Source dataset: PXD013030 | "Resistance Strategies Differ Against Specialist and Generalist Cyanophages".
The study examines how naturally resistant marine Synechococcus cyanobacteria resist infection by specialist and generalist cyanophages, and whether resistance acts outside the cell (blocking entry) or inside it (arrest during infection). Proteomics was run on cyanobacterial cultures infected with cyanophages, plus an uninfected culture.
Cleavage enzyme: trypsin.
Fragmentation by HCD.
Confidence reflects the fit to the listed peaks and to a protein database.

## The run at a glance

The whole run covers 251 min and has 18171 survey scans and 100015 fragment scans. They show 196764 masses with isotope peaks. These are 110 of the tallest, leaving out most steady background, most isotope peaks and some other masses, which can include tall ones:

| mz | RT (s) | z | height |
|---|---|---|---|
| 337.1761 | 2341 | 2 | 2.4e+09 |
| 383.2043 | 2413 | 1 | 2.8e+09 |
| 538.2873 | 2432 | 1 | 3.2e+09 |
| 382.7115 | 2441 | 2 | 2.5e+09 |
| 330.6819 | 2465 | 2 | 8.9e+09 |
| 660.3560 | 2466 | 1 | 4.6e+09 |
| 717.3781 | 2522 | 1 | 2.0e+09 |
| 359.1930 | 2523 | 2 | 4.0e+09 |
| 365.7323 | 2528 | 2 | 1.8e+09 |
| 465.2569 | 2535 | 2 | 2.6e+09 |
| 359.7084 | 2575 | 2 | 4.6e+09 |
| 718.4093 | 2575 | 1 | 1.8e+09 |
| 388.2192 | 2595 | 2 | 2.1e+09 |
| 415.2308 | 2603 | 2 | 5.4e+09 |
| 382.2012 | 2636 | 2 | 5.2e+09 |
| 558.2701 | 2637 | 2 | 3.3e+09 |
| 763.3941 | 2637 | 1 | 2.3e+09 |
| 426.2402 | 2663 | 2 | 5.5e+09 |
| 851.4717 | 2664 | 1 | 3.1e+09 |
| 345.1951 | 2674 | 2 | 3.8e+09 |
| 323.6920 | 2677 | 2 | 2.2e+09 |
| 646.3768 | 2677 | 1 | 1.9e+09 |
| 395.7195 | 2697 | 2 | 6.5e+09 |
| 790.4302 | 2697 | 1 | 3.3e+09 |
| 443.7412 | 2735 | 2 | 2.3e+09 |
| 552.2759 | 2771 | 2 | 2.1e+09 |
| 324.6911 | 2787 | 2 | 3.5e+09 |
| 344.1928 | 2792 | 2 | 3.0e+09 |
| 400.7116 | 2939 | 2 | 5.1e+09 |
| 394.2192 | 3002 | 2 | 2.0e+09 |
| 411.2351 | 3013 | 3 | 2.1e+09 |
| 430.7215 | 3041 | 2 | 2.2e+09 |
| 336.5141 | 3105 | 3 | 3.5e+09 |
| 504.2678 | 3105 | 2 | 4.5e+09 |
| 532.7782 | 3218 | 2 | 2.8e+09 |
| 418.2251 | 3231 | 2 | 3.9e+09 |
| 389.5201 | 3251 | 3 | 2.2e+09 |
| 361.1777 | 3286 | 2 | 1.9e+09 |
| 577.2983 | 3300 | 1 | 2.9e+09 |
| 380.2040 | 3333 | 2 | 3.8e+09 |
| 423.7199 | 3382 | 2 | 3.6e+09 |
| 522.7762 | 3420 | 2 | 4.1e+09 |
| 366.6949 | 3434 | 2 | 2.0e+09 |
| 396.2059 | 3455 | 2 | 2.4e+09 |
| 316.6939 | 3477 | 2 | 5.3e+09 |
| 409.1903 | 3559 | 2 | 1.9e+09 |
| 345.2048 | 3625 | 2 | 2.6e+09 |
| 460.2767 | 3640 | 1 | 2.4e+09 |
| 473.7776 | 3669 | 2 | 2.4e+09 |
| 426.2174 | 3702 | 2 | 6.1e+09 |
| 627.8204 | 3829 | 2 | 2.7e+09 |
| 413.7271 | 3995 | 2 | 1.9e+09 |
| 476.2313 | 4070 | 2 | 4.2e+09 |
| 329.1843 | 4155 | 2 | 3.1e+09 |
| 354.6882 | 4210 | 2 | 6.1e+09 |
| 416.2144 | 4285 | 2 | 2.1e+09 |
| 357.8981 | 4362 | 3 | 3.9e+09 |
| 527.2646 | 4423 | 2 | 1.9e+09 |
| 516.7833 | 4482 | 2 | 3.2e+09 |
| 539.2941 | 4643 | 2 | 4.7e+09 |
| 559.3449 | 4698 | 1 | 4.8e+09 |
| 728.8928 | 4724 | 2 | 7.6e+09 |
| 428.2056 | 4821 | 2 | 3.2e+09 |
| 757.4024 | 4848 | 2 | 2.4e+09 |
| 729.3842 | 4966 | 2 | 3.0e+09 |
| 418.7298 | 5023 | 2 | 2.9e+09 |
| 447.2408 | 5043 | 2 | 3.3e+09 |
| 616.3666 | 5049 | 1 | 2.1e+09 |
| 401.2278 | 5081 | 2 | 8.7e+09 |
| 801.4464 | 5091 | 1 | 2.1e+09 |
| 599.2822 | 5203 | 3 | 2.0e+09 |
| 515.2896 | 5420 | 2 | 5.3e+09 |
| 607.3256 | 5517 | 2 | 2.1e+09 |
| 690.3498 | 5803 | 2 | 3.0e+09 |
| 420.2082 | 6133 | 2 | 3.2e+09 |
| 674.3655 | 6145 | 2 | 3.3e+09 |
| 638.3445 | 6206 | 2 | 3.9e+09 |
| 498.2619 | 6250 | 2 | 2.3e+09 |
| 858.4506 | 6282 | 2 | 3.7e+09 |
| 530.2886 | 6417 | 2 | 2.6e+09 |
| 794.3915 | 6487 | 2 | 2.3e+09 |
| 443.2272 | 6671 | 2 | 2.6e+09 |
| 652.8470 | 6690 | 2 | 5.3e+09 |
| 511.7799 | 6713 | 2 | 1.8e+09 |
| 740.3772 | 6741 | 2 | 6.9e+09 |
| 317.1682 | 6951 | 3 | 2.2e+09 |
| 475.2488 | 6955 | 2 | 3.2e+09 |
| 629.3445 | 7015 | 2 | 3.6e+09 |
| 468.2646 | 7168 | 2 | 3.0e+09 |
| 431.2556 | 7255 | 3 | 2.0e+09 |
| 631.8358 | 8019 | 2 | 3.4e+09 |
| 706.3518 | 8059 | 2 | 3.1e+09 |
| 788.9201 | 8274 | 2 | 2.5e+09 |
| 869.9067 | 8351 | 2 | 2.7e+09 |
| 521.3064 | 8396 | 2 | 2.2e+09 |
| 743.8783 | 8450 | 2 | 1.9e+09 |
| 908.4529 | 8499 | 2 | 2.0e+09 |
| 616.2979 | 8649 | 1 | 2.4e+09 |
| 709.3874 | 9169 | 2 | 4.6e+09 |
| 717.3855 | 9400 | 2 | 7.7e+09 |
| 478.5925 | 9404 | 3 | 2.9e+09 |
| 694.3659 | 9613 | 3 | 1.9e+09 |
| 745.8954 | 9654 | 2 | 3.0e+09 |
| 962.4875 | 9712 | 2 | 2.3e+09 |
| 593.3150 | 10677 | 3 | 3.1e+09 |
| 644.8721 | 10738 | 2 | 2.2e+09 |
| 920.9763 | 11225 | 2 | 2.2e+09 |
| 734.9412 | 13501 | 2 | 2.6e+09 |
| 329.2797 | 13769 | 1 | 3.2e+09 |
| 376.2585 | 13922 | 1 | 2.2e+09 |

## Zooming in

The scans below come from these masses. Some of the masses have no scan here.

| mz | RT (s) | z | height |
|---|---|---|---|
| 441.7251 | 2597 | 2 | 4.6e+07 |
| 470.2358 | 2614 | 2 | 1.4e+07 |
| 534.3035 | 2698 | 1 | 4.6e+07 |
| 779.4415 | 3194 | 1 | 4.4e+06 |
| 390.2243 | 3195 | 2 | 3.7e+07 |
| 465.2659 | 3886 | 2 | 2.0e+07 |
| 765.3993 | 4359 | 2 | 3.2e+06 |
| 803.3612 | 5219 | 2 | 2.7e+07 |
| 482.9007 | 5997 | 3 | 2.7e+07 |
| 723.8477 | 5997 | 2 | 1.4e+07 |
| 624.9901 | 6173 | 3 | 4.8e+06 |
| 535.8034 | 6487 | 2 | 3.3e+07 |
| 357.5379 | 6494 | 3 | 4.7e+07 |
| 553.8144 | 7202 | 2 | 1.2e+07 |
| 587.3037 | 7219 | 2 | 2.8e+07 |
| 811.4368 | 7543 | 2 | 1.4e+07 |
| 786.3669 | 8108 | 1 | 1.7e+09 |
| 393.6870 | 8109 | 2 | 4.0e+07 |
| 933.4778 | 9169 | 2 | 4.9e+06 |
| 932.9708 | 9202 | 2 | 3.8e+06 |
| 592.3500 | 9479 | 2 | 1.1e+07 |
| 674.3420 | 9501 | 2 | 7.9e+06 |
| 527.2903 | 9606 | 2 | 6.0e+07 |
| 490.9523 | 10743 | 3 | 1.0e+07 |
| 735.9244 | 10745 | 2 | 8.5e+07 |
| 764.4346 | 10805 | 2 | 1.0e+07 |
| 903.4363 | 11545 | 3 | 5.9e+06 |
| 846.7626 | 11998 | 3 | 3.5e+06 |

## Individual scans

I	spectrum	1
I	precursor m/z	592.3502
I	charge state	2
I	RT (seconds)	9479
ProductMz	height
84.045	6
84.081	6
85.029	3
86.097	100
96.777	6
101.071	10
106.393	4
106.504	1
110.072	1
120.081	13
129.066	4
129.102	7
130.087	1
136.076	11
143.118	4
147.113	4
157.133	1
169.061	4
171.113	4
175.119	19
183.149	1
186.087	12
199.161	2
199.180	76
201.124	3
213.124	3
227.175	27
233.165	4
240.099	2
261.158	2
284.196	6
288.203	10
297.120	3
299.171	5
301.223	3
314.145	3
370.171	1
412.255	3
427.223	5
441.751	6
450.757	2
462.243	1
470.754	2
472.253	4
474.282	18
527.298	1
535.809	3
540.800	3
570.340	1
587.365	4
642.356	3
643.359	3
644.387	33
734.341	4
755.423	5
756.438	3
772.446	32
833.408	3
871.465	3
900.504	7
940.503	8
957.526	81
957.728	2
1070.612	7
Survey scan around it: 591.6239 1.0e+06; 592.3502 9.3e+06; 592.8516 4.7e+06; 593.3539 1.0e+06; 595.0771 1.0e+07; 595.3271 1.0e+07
Fragment assignments: 175.119 is y1+, 288.203 is y2+, 474.282 is y3+, 587.365 is y4+, 644.387 is y5+, 772.446 is y6+, 900.504 is y7+, 450.757 is y7++, 957.526 is y8+, 1070.612 is y9+, 535.809 is y9++, 227.175 is b2+, 284.196 is b3+, 412.255 is b4+, 570.340 is y4-NH3+, 755.423 is y6-NH3+, 940.503 is y8-NH3+, 470.754 is y8-NH3++, 527.298 is y9-NH3++, 199.180 is a2+, 143.118 is int LG-CO, 171.113 is int LG, 186.087 is int GQ, 299.171 is int LGQ, 314.145 is int GQQ, 84.045 is imm. Q-NH3, 86.097 is imm. L/I, 101.071 is imm. Q
Call: LLGQQGLWIR [very high]

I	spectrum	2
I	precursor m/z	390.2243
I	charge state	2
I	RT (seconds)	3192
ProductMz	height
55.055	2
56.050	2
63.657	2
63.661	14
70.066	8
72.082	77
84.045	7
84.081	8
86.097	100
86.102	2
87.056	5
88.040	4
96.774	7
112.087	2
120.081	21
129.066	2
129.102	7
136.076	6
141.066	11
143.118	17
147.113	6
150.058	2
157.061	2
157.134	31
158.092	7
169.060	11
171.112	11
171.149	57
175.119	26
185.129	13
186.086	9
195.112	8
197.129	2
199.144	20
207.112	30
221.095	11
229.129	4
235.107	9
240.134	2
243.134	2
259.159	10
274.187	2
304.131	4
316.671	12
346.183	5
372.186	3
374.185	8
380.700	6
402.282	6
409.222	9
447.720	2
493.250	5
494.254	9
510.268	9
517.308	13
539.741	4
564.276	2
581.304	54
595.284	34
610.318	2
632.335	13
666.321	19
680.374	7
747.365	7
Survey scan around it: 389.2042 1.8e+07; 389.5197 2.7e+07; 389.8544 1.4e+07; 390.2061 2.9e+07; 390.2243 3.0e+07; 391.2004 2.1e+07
Fragment assignments: 175.119 is y1+, 510.268 is y4+, 581.304 is y5+, 680.374 is y6+, 199.144 is b2+, 158.092 is y1-NH3+, 229.129 is y2-NH3+, 564.276 is y5-NH3+, 171.149 is a2+, 72.082 is imm. V, 112.087 is imm. R-NH3, 136.076 is imm. Y
Call: VVAYTAR [high]
Probable second peptide in the scan: ANSFDDDKVR/3 at m/z 389.52, with 186.086 is b2+, 274.187 is y2+, 402.282 is y3+, 517.308 is y4+, 632.335 is y5+, 747.365 is y6+

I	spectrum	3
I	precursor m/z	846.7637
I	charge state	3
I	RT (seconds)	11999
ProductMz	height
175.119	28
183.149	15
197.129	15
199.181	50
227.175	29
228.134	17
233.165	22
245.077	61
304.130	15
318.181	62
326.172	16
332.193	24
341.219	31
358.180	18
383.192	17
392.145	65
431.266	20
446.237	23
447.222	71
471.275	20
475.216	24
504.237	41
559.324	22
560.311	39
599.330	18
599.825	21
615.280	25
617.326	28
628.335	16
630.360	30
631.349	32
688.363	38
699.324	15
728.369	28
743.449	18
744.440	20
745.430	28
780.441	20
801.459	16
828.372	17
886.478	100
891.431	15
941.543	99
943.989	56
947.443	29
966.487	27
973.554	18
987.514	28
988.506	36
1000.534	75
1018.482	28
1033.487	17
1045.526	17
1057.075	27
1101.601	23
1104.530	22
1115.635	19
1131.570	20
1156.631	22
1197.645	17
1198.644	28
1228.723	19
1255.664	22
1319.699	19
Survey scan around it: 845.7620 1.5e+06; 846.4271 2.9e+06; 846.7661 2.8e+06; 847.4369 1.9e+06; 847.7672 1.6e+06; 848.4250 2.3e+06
Fragment assignments: 175.119 is y1+, 941.543 is y8+, 471.275 is y8++, 1156.631 is y10+, 1319.699 is y11+, 245.077 is b2+, 392.145 is b3+
Call: DEFVPLM(+15.99)QEIYSQPVQESLIR via the M+1 peak [moderate]; alternatively DEFVP(+15.99)LMQEIYSQPVQESLIR via the M+1 peak [very low]

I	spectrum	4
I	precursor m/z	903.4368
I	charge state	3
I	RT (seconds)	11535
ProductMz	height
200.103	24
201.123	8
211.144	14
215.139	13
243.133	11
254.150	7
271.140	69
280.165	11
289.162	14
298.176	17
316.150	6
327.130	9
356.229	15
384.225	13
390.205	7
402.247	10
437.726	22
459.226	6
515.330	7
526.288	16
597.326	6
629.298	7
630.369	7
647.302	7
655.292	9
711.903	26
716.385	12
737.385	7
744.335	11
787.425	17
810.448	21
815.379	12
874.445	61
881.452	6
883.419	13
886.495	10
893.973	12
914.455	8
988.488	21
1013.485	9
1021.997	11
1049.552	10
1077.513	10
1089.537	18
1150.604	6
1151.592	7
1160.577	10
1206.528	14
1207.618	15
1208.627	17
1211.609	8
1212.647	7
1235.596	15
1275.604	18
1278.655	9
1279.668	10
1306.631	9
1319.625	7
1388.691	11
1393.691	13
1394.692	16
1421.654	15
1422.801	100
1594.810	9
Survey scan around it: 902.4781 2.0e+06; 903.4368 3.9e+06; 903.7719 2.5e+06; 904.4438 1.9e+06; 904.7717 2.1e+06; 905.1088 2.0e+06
Fragment assignments: 289.162 is y2+, 402.247 is y3+, 515.330 is y4+, 874.445 is y7+, 437.726 is y7++, 988.488 is y8+, 1089.537 is y9+, 1160.577 is y10+, 1275.604 is y11+, 1388.691 is y12+, 1021.997 is y20++, 243.133 is b2+, 390.205 is b3+, 1206.528 is b13+, 1319.625 is b14+, 810.448 is y7-CH4SO+, 1211.609 is y11-CH4SO+, 629.298 is y11-H2O++, 1013.485 is y20-NH3++, 459.226 is b4-H2O+, 647.302 is b6-H2O+, 215.139 is a2+, 327.130 is int PGGD
Call: EIFSTSPGGDSGAILDATNPM(+15.99)DLINR via the M+1 peak [high]

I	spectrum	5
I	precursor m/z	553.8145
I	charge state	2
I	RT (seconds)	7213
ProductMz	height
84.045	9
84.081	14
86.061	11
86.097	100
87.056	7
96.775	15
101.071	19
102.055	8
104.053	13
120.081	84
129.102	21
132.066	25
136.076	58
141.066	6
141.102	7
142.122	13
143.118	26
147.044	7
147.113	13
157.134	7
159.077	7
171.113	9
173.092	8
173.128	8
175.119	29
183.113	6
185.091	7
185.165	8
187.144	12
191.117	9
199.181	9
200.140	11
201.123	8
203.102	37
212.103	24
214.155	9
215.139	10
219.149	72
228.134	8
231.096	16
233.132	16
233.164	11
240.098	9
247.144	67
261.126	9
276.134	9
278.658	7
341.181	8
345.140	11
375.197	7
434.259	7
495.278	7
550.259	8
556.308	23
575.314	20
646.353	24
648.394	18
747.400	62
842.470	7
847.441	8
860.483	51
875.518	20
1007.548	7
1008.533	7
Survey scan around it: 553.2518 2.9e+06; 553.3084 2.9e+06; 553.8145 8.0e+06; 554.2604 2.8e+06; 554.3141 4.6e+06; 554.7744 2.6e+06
Fragment assignments: 175.119 is y1+, 375.197 is y3+, 575.314 is y5+, 646.353 is y6+, 747.400 is y7+, 860.483 is y8+, 1007.548 is y9+, 247.144 is b2+, 842.470 is y8-H2O+, 495.278 is y9-H2O++, 219.149 is a2+, 143.118 is int VA-CO, 171.113 is int VA, 173.092 is int TA, 173.128 is int TV-CO, 183.113 is int TV-H2O, 187.144 is int LT-CO, 201.123 is int TV, 215.139 is int LT, 84.045 is imm. E-H2O, 86.097 is imm. L/I, 102.055 is imm. E, 120.081 is imm. F
Call: VFLTATVAER [very high]

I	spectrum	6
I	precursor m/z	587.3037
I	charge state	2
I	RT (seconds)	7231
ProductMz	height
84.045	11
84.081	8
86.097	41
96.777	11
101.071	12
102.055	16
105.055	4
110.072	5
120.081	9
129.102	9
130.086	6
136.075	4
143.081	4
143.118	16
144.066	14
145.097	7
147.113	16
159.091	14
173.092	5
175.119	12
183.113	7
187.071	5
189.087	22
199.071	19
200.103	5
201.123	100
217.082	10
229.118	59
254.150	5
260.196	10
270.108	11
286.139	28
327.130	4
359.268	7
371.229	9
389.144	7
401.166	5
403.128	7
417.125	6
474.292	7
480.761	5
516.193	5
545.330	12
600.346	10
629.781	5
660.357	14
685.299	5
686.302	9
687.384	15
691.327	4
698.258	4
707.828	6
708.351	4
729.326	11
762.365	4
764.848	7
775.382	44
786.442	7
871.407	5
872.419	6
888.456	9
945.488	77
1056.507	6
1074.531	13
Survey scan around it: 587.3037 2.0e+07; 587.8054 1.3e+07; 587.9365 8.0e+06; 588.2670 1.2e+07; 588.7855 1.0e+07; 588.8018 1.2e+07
Fragment assignments: 147.113 is y1+, 260.196 is y2+, 359.268 is y3+, 474.292 is y4+, 545.330 is y5+, 660.357 is y6+, 775.382 is y7+, 945.488 is y9+, 1074.531 is y10+, 229.118 is b2+, 286.139 is b3+, 129.102 is y1-H2O+, 130.086 is y1-NH3+, 201.123 is a2+, 187.071 is int EG, 401.166 is int GIDD, 417.125 is int DDAD, 84.045 is imm. E-H2O, 84.081 is imm. K-NH3, 86.097 is imm. L/I, 102.055 is imm. E
Call: VEGIDDADVLK [very high]

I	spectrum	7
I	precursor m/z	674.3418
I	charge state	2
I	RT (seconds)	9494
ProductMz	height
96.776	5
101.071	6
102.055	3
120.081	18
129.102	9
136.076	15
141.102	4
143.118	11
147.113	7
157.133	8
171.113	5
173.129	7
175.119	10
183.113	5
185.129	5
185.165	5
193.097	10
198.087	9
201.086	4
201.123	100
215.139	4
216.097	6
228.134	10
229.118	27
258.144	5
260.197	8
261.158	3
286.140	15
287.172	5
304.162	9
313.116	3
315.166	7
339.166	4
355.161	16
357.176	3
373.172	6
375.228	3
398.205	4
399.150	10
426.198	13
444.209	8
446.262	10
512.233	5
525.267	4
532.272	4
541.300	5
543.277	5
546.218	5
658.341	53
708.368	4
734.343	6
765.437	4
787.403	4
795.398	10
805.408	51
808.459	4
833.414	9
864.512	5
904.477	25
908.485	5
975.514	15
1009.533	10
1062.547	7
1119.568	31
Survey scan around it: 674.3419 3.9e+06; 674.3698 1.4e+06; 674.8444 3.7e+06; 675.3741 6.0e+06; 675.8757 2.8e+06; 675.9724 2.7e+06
Fragment assignments: 147.113 is y1+, 260.197 is y2+, 375.228 is y3+, 446.262 is y4+, 658.341 is y6+, 805.408 is y7+, 904.477 is y8+, 975.514 is y9+, 1062.547 is y10+, 1119.568 is y11+, 229.118 is b2+, 286.140 is b3+, 373.172 is b4+, 444.209 is b5+, 543.277 is b6+, 787.403 is b8+, 129.102 is y1-H2O+, 355.161 is b4-H2O+, 426.198 is b5-H2O+, 525.267 is b6-H2O+, 201.123 is a2+, 258.144 is a3+, 143.118 is int IG-CO, 171.113 is int IG, 198.087 is int GSA-H2O, 216.097 is int GSA, 315.166 is int GSAV, 399.150 is int PDAD, 512.233 is int PDADL, 120.081 is imm. F
Call: DIGSAVFPDADLK [very high]

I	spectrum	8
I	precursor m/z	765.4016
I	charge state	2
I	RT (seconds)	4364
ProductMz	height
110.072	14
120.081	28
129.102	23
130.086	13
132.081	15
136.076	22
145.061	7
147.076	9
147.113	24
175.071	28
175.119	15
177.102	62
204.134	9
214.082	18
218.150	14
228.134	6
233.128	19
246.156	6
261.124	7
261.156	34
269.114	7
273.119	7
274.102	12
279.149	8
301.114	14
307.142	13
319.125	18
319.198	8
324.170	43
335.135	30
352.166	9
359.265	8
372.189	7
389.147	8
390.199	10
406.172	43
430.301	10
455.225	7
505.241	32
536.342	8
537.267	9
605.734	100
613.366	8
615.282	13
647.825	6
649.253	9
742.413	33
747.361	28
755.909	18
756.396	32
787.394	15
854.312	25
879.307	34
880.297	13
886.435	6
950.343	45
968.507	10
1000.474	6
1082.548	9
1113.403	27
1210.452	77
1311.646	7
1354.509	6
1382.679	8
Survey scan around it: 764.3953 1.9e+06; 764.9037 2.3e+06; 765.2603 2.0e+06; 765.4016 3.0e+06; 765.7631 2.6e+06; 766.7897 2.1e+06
Fragment assignments: 147.113 is y1+, 218.150 is y2+, 319.198 is y3+, 787.394 is y7+, 613.366 is b5+, 742.413 is b6+, 968.507 is b8+, 1082.548 is b9+, 1311.646 is b11+, 1382.679 is b12+, 129.102 is y1-H2O+, 130.086 is y1-NH3+, 756.396 is precursor-NH3++
Call: RTLEIEPENQTAK via the M+1 peak [very high]

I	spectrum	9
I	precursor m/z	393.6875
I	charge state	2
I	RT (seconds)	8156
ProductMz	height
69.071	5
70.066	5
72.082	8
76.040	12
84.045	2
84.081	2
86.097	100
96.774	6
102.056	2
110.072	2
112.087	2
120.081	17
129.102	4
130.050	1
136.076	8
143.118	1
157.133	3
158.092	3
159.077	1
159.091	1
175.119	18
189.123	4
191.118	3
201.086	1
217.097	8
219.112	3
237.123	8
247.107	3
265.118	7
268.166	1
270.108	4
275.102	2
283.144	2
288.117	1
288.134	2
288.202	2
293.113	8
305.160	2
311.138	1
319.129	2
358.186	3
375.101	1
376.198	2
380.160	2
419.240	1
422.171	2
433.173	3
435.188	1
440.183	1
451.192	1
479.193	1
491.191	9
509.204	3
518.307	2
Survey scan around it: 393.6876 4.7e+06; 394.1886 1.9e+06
Fragment assignments: 76.040 is y1+, 189.123 is y2+, 293.113 is b2+, 440.183 is b3+, 275.102 is b2-H2O+, 422.171 is b3-H2O+, 509.204 is b4-H2O+, 102.056 is a1+, 265.118 is a2+, 159.077 is int SA, 283.144 is int YF-CO, 311.138 is int YF, 84.045 is imm. E-H2O, 86.097 is imm. L/I, 120.081 is imm. F, 136.076 is imm. Y
Call: EYFSAIG [moderate]

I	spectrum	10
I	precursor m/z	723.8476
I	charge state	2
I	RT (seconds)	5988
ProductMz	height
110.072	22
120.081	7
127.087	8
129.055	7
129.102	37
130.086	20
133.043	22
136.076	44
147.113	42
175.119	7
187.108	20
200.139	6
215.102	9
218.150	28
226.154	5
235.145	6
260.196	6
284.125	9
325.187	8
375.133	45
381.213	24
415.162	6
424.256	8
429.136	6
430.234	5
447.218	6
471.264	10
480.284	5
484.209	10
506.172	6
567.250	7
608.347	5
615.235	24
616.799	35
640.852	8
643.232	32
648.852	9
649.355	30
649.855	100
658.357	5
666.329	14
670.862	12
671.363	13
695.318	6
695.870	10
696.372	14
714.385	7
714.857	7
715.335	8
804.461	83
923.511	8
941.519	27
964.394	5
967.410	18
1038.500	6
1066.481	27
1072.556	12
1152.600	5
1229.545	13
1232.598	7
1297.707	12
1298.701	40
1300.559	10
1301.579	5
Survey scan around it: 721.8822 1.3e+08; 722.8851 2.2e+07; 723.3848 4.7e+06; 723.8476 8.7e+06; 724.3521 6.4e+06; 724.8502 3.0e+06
Fragment assignments: 147.113 is y1+, 218.150 is y2+, 381.213 is y3+, 480.284 is y4+, 804.461 is y7+, 941.519 is y8+, 471.264 is y8++, 1072.556 is y9+, 1232.598 is y10+, 616.799 is y10++, 666.329 is y11++, 215.102 is b2+, 375.133 is b3+, 506.172 is b4+, 643.232 is b5+, 967.410 is b8+, 484.209 is b8++, 1066.481 is b9+, 1229.545 is b10+, 129.102 is y1-H2O+, 130.086 is y1-NH3+, 200.139 is y2-H2O+, 187.108 is a2+, 615.235 is a5+, 715.335 is precursor-NH3++, 325.187 is int PVQ, 424.256 is int PVQV, 429.136 is int C(+57.02)MH, 658.357 is int PVQVYA, 110.072 is imm. H, 133.043 is imm. C(cam), 136.076 is imm. Y
Call: DVC(+57.02)MHPVQVYAK [very high]

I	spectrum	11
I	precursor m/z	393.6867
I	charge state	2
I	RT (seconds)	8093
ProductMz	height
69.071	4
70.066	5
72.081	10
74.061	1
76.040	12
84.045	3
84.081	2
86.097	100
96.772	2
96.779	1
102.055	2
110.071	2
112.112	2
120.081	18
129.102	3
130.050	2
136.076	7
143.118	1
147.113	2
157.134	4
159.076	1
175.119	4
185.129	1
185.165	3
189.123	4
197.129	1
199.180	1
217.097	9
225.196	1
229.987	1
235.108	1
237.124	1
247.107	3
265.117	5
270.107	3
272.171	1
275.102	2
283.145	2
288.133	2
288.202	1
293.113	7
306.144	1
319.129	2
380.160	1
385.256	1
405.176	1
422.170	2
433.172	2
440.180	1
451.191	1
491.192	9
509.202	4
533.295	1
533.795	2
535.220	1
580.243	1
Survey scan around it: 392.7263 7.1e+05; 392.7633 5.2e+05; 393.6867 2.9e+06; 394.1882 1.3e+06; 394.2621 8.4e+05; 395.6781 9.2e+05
Fragment assignments: 76.040 is y1+, 189.123 is y2+, 293.113 is b2+, 440.180 is b3+, 275.102 is b2-H2O+, 422.170 is b3-H2O+, 509.202 is b4-H2O+, 580.243 is b5-H2O+, 102.055 is a1+, 265.117 is a2+, 157.134 is int AI-CO, 159.076 is int SA, 185.129 is int AI, 217.097 is int FS-H2O, 235.108 is int FS, 288.133 is int FSA-H2O, 306.144 is int FSA, 84.045 is imm. E-H2O, 86.097 is imm. L/I, 120.081 is imm. F, 136.076 is imm. Y
Call: EYFSAIG [high]

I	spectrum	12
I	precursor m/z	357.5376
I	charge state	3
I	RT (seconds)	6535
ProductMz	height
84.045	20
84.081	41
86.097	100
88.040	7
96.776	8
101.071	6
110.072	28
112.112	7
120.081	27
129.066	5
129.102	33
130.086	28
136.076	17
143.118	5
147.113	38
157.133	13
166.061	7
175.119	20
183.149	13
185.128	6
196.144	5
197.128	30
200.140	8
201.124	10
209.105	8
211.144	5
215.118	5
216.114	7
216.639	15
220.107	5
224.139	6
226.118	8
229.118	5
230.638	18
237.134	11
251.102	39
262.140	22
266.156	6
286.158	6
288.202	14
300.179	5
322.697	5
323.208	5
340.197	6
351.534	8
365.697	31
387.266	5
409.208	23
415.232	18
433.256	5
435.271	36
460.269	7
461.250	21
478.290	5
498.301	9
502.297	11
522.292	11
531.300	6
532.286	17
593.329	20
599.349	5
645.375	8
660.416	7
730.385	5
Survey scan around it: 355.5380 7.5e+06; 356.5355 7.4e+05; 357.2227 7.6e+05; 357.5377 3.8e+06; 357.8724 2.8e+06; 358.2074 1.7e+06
Fragment assignments: 147.113 is y1+, 262.140 is y2+, 409.208 is y3+, 522.292 is y4+, 593.329 is y5+, 730.385 is y6+, 365.697 is y6++, 415.232 is y7++, 129.102 is y1-H2O+, 130.086 is y1-NH3+, 224.139 is b2-H2O+, 323.208 is b3-H2O+, 460.269 is b4-H2O+, 461.250 is b4-NH3+, 230.638 is b4-H2O++, 531.300 is b5-H2O+, 532.286 is b5-NH3+, 266.156 is b5-H2O++, 645.375 is b6-NH3+, 322.697 is b6-H2O++, 101.071 is a1+, 351.534 is precursor-H2O+++, 157.133 is int AL-CO, 185.128 is int AL, 209.105 is int HA, 237.134 is int VH, 84.045 is imm. Q-NH3, 84.081 is imm. K-NH3, 86.097 is imm. L/I, 88.040 is imm. D, 110.072 is imm. H, 120.081 is imm. F
Call: QLVHALFDK [very high]

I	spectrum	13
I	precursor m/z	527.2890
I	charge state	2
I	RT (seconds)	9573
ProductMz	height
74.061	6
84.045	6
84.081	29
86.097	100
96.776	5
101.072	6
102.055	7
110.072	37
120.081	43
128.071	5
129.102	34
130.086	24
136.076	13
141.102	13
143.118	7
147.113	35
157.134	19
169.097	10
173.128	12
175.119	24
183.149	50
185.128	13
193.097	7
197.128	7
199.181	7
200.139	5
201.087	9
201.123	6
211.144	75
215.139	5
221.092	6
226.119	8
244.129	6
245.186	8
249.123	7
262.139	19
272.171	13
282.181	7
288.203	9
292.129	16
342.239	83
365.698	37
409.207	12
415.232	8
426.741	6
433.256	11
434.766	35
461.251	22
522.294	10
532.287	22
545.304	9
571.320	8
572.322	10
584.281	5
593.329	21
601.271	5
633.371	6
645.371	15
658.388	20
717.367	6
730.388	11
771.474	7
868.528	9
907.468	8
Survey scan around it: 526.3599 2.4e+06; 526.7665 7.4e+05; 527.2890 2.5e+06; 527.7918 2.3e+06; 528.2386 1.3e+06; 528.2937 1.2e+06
Relative to scan 12, this peptide measures about 17.03 Da lighter. Shared peaks include scan 12's y1+, y2+, y3+, y4+, y5+, y6+, y6++ and y7++.
Fragment assignments: 147.113 is y1+, 262.139 is y2+, 409.207 is y3+, 522.294 is y4+, 593.329 is y5+, 730.388 is y6+, 365.698 is y6++, 415.232 is y7++, 461.251 is b4+, 532.287 is b5+, 645.371 is b6+, 907.468 is b8+, 129.102 is y1-H2O+, 130.086 is y1-NH3+, 244.129 is y2-H2O+, 84.045 is a1+, 197.128 is a2+, 433.256 is a4+, 84.081 is imm. K-NH3, 86.097 is imm. L/I, 101.072 is imm. Q, 110.072 is imm. H, 120.081 is imm. F
Call: (-17.03)-QLVHALFDK [very high]
Probable second peptide in the scan: LAPLLQELR/2 at m/z 526.83, with 175.119 is y1+, 185.128 is b2+, 282.181 is b3+, 288.203 is y2+, 545.304 is y4+, 658.388 is y5+, 771.474 is y6+, 868.528 is y7+

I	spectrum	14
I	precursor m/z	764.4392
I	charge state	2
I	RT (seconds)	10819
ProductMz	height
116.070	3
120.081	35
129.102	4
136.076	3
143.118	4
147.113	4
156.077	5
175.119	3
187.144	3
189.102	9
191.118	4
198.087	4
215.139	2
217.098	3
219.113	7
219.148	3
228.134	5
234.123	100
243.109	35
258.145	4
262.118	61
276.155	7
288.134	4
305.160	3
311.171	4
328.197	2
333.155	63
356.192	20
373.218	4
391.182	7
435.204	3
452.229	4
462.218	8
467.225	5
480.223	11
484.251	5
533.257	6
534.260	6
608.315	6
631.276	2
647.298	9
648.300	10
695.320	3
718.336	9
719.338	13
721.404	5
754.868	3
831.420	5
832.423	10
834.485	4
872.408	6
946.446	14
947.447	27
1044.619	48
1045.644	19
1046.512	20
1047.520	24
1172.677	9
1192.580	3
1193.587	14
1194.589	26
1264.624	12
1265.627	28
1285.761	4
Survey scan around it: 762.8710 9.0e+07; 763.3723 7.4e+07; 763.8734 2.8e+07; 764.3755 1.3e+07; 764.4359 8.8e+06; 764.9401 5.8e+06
Fragment assignments: 175.119 is y1+, 608.315 is y5+, 721.404 is y6+, 834.485 is y7+, 1044.619 is y9+, 1172.677 is y10+, 1285.761 is y11+, 243.109 is b2+, 356.192 is b3+, 484.251 is b4+, 467.225 is b4-NH3+, 328.197 is a3+, 333.155 is int GFQ, 120.081 is imm. F
Call: (+57.02)-ANLQPLLITGFQR [moderate]

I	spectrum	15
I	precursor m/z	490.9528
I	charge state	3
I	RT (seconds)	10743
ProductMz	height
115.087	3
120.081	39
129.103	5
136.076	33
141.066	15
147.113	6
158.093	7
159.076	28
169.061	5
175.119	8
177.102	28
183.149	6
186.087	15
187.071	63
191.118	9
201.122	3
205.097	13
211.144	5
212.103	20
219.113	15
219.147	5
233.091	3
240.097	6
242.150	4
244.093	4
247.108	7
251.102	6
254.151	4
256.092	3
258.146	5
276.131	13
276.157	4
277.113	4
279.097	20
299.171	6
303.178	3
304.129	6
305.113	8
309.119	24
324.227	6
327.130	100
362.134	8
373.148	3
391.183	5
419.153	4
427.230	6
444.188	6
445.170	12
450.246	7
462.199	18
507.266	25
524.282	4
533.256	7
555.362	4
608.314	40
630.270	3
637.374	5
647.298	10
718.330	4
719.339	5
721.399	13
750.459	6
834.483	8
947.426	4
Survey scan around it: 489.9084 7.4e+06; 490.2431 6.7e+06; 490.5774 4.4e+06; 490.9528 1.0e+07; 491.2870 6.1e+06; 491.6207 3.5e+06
Fragment assignments: 175.119 is y1+, 303.178 is y2+, 450.246 is y3+, 507.266 is y4+, 608.314 is y5+, 721.399 is y6+, 834.483 is y7+, 186.087 is b2+, 299.171 is b3+, 427.230 is b4+, 524.282 is b5+, 169.061 is b2-NH3+, 158.093 is a2+, 324.227 is int PLL, 120.081 is imm. F
Call: ANLQPLLITGFQR [very high]

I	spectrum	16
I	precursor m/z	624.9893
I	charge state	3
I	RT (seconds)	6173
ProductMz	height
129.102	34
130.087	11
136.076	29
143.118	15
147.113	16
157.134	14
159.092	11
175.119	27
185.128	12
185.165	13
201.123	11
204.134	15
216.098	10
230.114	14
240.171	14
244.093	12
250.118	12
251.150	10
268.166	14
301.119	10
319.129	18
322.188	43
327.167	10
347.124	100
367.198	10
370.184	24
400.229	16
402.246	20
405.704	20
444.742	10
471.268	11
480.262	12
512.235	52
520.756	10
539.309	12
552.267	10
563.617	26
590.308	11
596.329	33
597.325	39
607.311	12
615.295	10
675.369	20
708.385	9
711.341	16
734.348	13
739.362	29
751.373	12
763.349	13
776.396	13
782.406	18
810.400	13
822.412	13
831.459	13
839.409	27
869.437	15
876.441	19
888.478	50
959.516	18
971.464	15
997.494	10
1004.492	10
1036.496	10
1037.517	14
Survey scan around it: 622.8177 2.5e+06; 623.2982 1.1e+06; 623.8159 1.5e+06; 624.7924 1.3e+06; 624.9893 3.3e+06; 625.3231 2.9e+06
Fragment assignments: 175.119 is y1+, 402.246 is y4+, 539.309 is y5+, 596.329 is y6+, 782.406 is y7+, 869.437 is y8+, 997.494 is y9+, 776.396 is y14++, 563.617 is y15+++, 185.128 is b2+, 322.188 is b3+, 711.341 is y13-NH3++, 157.134 is a2+, 159.092 is imm. W
Call: AIHLQQGQQSWGHGLGR [very high]

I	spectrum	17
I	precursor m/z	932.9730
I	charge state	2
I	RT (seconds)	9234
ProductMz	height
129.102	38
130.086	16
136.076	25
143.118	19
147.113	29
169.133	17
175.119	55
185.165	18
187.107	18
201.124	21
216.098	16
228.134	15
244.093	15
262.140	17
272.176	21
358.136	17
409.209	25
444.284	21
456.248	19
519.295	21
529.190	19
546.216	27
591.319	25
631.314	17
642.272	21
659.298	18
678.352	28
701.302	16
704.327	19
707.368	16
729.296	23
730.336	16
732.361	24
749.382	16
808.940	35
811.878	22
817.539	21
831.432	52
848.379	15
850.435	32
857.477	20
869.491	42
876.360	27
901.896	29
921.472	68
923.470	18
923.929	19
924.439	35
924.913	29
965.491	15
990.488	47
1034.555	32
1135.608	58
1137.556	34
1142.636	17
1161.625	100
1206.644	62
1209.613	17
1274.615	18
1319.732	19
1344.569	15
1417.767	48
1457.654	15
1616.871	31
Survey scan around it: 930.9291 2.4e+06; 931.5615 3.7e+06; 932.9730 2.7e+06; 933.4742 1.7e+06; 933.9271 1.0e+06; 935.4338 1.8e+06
Fragment assignments: 147.113 is y1+, 591.319 is y5+, 678.352 is y6+, 749.382 is y7+, 850.435 is y8+, 921.472 is y9+, 1034.555 is y10+, 1135.608 is y11+, 1206.644 is y12+, 1319.732 is y13+, 546.216 is b6+, 659.298 is b7+, 730.336 is b8+, 1274.615 is b14+, 129.102 is y1-H2O+, 130.086 is y1-NH3+, 732.361 is y7-NH3+, 857.477 is y9-CH4SO+, 1142.636 is y12-CH4SO+, 529.190 is b6-NH3+, 642.272 is b7-NH3+
Call: DTSGNALATIATASPM(+15.99)SIK [very high]

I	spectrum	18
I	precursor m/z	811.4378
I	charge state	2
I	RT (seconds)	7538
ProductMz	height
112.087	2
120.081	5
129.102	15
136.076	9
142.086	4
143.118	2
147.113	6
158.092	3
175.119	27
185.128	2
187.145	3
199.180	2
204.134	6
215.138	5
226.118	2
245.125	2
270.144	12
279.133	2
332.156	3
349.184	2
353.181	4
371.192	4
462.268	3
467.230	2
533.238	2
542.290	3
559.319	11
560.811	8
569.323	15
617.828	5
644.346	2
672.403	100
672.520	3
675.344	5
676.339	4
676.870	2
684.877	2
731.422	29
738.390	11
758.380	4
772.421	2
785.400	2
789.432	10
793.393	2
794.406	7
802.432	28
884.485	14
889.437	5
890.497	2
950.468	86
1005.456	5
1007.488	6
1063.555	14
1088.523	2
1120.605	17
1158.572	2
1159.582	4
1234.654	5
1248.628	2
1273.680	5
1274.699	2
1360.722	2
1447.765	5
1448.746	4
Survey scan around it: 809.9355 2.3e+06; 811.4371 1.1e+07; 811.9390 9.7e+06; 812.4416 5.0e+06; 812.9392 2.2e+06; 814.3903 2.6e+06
Fragment assignments: 175.119 is y1+, 349.184 is y3+, 462.268 is y4+, 559.319 is y5+, 672.403 is y6+, 884.485 is y8+, 569.323 is y10++, 676.870 is y12++, 142.086 is b1+, 270.144 is b2+, 371.192 is b3+, 738.390 is b6+, 950.468 is b8+, 1063.555 is b9+, 1273.680 is b11+, 1360.722 is b12+, 1447.765 is b13+, 158.092 is y1-NH3+, 245.125 is y2-NH3+, 332.156 is y3-NH3+, 542.290 is y5-NH3+, 1120.605 is y10-NH3+, 560.811 is y10-NH3++, 1234.654 is y11-NH3+, 617.828 is y11-NH3++, 353.181 is b3-H2O+, 467.230 is b4-H2O+, 802.432 is precursor-H2O++, 112.087 is imm. R-NH3
Call: (+42.01)-VQTNPRPDLPLSSR [very high]

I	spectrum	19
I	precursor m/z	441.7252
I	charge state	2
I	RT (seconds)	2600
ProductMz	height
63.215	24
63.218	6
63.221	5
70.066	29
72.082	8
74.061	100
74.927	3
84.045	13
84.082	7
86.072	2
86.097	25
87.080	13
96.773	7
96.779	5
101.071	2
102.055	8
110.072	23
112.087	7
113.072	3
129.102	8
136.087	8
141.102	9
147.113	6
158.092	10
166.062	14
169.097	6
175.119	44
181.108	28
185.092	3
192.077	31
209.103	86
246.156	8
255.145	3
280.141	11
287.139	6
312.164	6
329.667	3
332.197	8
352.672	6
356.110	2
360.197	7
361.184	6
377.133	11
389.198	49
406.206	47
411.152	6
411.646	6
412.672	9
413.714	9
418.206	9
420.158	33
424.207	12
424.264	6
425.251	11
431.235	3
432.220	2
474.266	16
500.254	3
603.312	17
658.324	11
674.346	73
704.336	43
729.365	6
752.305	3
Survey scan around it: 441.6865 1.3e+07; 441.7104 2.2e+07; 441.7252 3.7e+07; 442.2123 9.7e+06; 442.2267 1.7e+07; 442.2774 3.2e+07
Fragment assignments: 175.119 is y1+, 361.184 is y3+, 474.266 is y4+, 603.312 is y5+, 674.346 is y6+, 406.206 is y7++, 209.103 is b2+, 280.141 is b3+, 158.092 is y1-NH3+, 287.139 is y2-NH3+, 181.108 is a2+, 84.045 is imm. E-H2O, 86.097 is imm. L/I, 102.055 is imm. E, 110.072 is imm. H, 112.087 is imm. R-NH3
Call: AHAELGER [very high]

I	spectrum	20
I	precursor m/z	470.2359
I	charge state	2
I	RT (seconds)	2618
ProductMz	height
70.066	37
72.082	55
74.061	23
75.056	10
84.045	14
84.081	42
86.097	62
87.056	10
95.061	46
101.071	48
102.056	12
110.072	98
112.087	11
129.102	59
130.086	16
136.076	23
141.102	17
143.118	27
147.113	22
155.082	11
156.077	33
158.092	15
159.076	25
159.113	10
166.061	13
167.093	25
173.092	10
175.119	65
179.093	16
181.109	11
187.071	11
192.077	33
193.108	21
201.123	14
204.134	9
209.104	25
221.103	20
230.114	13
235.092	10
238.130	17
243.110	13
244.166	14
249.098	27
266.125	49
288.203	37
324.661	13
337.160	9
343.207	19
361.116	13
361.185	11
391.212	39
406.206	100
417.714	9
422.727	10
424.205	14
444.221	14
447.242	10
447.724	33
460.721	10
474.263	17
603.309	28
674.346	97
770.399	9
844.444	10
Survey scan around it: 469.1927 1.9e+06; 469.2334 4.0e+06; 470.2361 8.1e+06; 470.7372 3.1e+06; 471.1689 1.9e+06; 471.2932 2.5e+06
Against scan 19, this peptide measures about 57.02 Da heavier. Shared peaks include that scan's y1+, y3+, y4+, y5+, y6+ and y7++. Moved by the same mass: scan 19's b2+ to 266.125, b3+ to 337.160.
Fragment assignments: 175.119 is y1+, 361.185 is y3+, 474.263 is y4+, 603.309 is y5+, 674.346 is y6+, 406.206 is y7++, 266.125 is b2+, 337.160 is b3+, 158.092 is y1-NH3+, 101.071 is a1+, 238.130 is a2+, 84.045 is imm. E-H2O, 86.097 is imm. L/I, 102.056 is imm. E, 110.072 is imm. H, 112.087 is imm. R-NH3
Call: (+57.02)-AHAELGER [moderate]; alternatively AH(+57.02)AELGER [very low]

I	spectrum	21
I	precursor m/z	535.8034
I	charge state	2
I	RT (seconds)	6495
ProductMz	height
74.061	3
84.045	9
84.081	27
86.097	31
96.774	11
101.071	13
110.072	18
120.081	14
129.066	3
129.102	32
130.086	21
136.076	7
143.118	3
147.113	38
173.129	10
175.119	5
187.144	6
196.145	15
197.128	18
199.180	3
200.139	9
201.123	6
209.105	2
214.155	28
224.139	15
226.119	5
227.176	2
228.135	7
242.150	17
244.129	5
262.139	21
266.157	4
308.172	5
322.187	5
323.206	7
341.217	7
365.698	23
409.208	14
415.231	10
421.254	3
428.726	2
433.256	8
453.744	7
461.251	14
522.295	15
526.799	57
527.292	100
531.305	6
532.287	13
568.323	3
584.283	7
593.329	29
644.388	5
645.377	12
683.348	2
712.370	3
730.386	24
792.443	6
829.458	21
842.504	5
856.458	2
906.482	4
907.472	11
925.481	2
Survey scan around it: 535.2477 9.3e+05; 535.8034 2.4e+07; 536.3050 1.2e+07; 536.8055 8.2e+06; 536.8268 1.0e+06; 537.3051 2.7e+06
Same neutral mass as scan 12, in a different charge state. The peaks in common include scan 12's y1+, y2+, y3+, y4+, y5+, y6+, y6++ and y7++.
Fragment assignments: 147.113 is y1+, 262.139 is y2+, 409.208 is y3+, 522.295 is y4+, 593.329 is y5+, 730.386 is y6+, 365.698 is y6++, 829.458 is y7+, 415.231 is y7++, 242.150 is b2+, 341.217 is b3+, 129.102 is y1-H2O+, 130.086 is y1-NH3+, 244.129 is y2-H2O+, 712.370 is y6-H2O+, 224.139 is b2-H2O+, 323.206 is b3-H2O+, 461.251 is b4-NH3+, 531.305 is b5-H2O+, 532.287 is b5-NH3+, 266.157 is b5-H2O++, 644.388 is b6-H2O+, 645.377 is b6-NH3+, 792.443 is b7-NH3+, 906.482 is b8-H2O+, 907.472 is b8-NH3+, 453.744 is b8-H2O++, 101.071 is a1+, 214.155 is a2+, 526.799 is precursor-H2O++, 527.292 is precursor-NH3++, 209.105 is int HA, 308.172 is int VHA, 322.187 is int HAL, 421.254 is int LVHA, 84.045 is imm. Q-NH3, 84.081 is imm. K-NH3, 86.097 is imm. L/I, 110.072 is imm. H, 120.081 is imm. F
Call: QLVHALFDK [very high]

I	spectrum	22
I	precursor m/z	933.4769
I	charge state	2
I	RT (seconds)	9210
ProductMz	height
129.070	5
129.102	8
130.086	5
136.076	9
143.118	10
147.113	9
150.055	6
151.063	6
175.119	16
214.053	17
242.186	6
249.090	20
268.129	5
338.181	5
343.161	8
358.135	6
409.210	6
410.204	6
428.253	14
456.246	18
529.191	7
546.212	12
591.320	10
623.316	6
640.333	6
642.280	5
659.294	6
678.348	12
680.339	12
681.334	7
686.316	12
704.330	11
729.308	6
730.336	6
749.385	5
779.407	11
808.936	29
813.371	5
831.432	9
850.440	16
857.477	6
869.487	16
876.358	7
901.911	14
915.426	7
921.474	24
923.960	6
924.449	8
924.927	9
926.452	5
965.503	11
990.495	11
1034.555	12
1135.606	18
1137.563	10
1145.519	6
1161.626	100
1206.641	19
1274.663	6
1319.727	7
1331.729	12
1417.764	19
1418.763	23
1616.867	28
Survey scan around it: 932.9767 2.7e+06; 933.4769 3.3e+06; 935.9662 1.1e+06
Fragment assignments: 147.113 is y1+, 591.320 is y5+, 678.348 is y6+, 749.385 is y7+, 850.440 is y8+, 921.474 is y9+, 1034.555 is y10+, 1135.606 is y11+, 1206.641 is y12+, 1319.727 is y13+, 546.212 is b6+, 659.294 is b7+, 730.336 is b8+, 129.102 is y1-H2O+, 130.086 is y1-NH3+, 242.186 is y2-H2O+, 857.477 is y9-CH4SO+, 529.191 is b6-NH3+, 642.280 is b7-NH3+, 813.371 is b9-H2O+, 926.452 is b10-H2O+, 923.960 is precursor-H2O++, 924.449 is precursor-NH3++
Call: DTSGNALATIATASPM(+15.99)SIK via the M+1 peak [high]; alternatively DTSGNALATIATASP(+15.99)MSIK via the M+1 peak [very low]

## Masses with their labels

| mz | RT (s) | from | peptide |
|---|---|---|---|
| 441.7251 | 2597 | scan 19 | AHAELGER |
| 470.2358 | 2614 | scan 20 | (+57.02)-AHAELGER (uncertain) |
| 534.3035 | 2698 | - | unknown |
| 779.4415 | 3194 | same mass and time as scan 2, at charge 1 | VVAYTAR |
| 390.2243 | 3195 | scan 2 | VVAYTAR |
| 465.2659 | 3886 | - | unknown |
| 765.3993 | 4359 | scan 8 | RTLEIEPENQTAK via the M+1 peak |
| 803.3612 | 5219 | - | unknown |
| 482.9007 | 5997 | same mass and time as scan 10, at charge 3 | DVC(+57.02)MHPVQVYAK |
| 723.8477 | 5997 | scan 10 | DVC(+57.02)MHPVQVYAK |
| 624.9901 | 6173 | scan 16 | AIHLQQGQQSWGHGLGR |
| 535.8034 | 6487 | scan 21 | QLVHALFDK |
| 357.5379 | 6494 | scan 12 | QLVHALFDK |
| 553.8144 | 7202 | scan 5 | VFLTATVAER |
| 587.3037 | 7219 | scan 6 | VEGIDDADVLK |
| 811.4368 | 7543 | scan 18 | (+42.01)-VQTNPRPDLPLSSR |
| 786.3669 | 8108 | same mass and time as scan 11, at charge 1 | EYFSAIG |
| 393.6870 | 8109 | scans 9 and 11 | EYFSAIG |
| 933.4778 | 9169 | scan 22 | DTSGNALATIATASPM(+15.99)SIK via the M+1 peak (site uncertain) |
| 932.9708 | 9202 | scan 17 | DTSGNALATIATASPM(+15.99)SIK |
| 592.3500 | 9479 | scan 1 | LLGQQGLWIR |
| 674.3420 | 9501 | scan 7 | DIGSAVFPDADLK |
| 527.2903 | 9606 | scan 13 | (-17.03)-QLVHALFDK |
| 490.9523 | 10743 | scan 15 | ANLQPLLITGFQR |
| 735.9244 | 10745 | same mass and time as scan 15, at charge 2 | ANLQPLLITGFQR |
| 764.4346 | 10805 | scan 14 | (+57.02)-ANLQPLLITGFQR (uncertain) |
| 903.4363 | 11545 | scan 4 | EIFSTSPGGDSGAILDATNPM(+15.99)DLINR via the M+1 peak |
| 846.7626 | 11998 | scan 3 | DEFVPLM(+15.99)QEIYSQPVQESLIR via the M+1 peak (site uncertain) |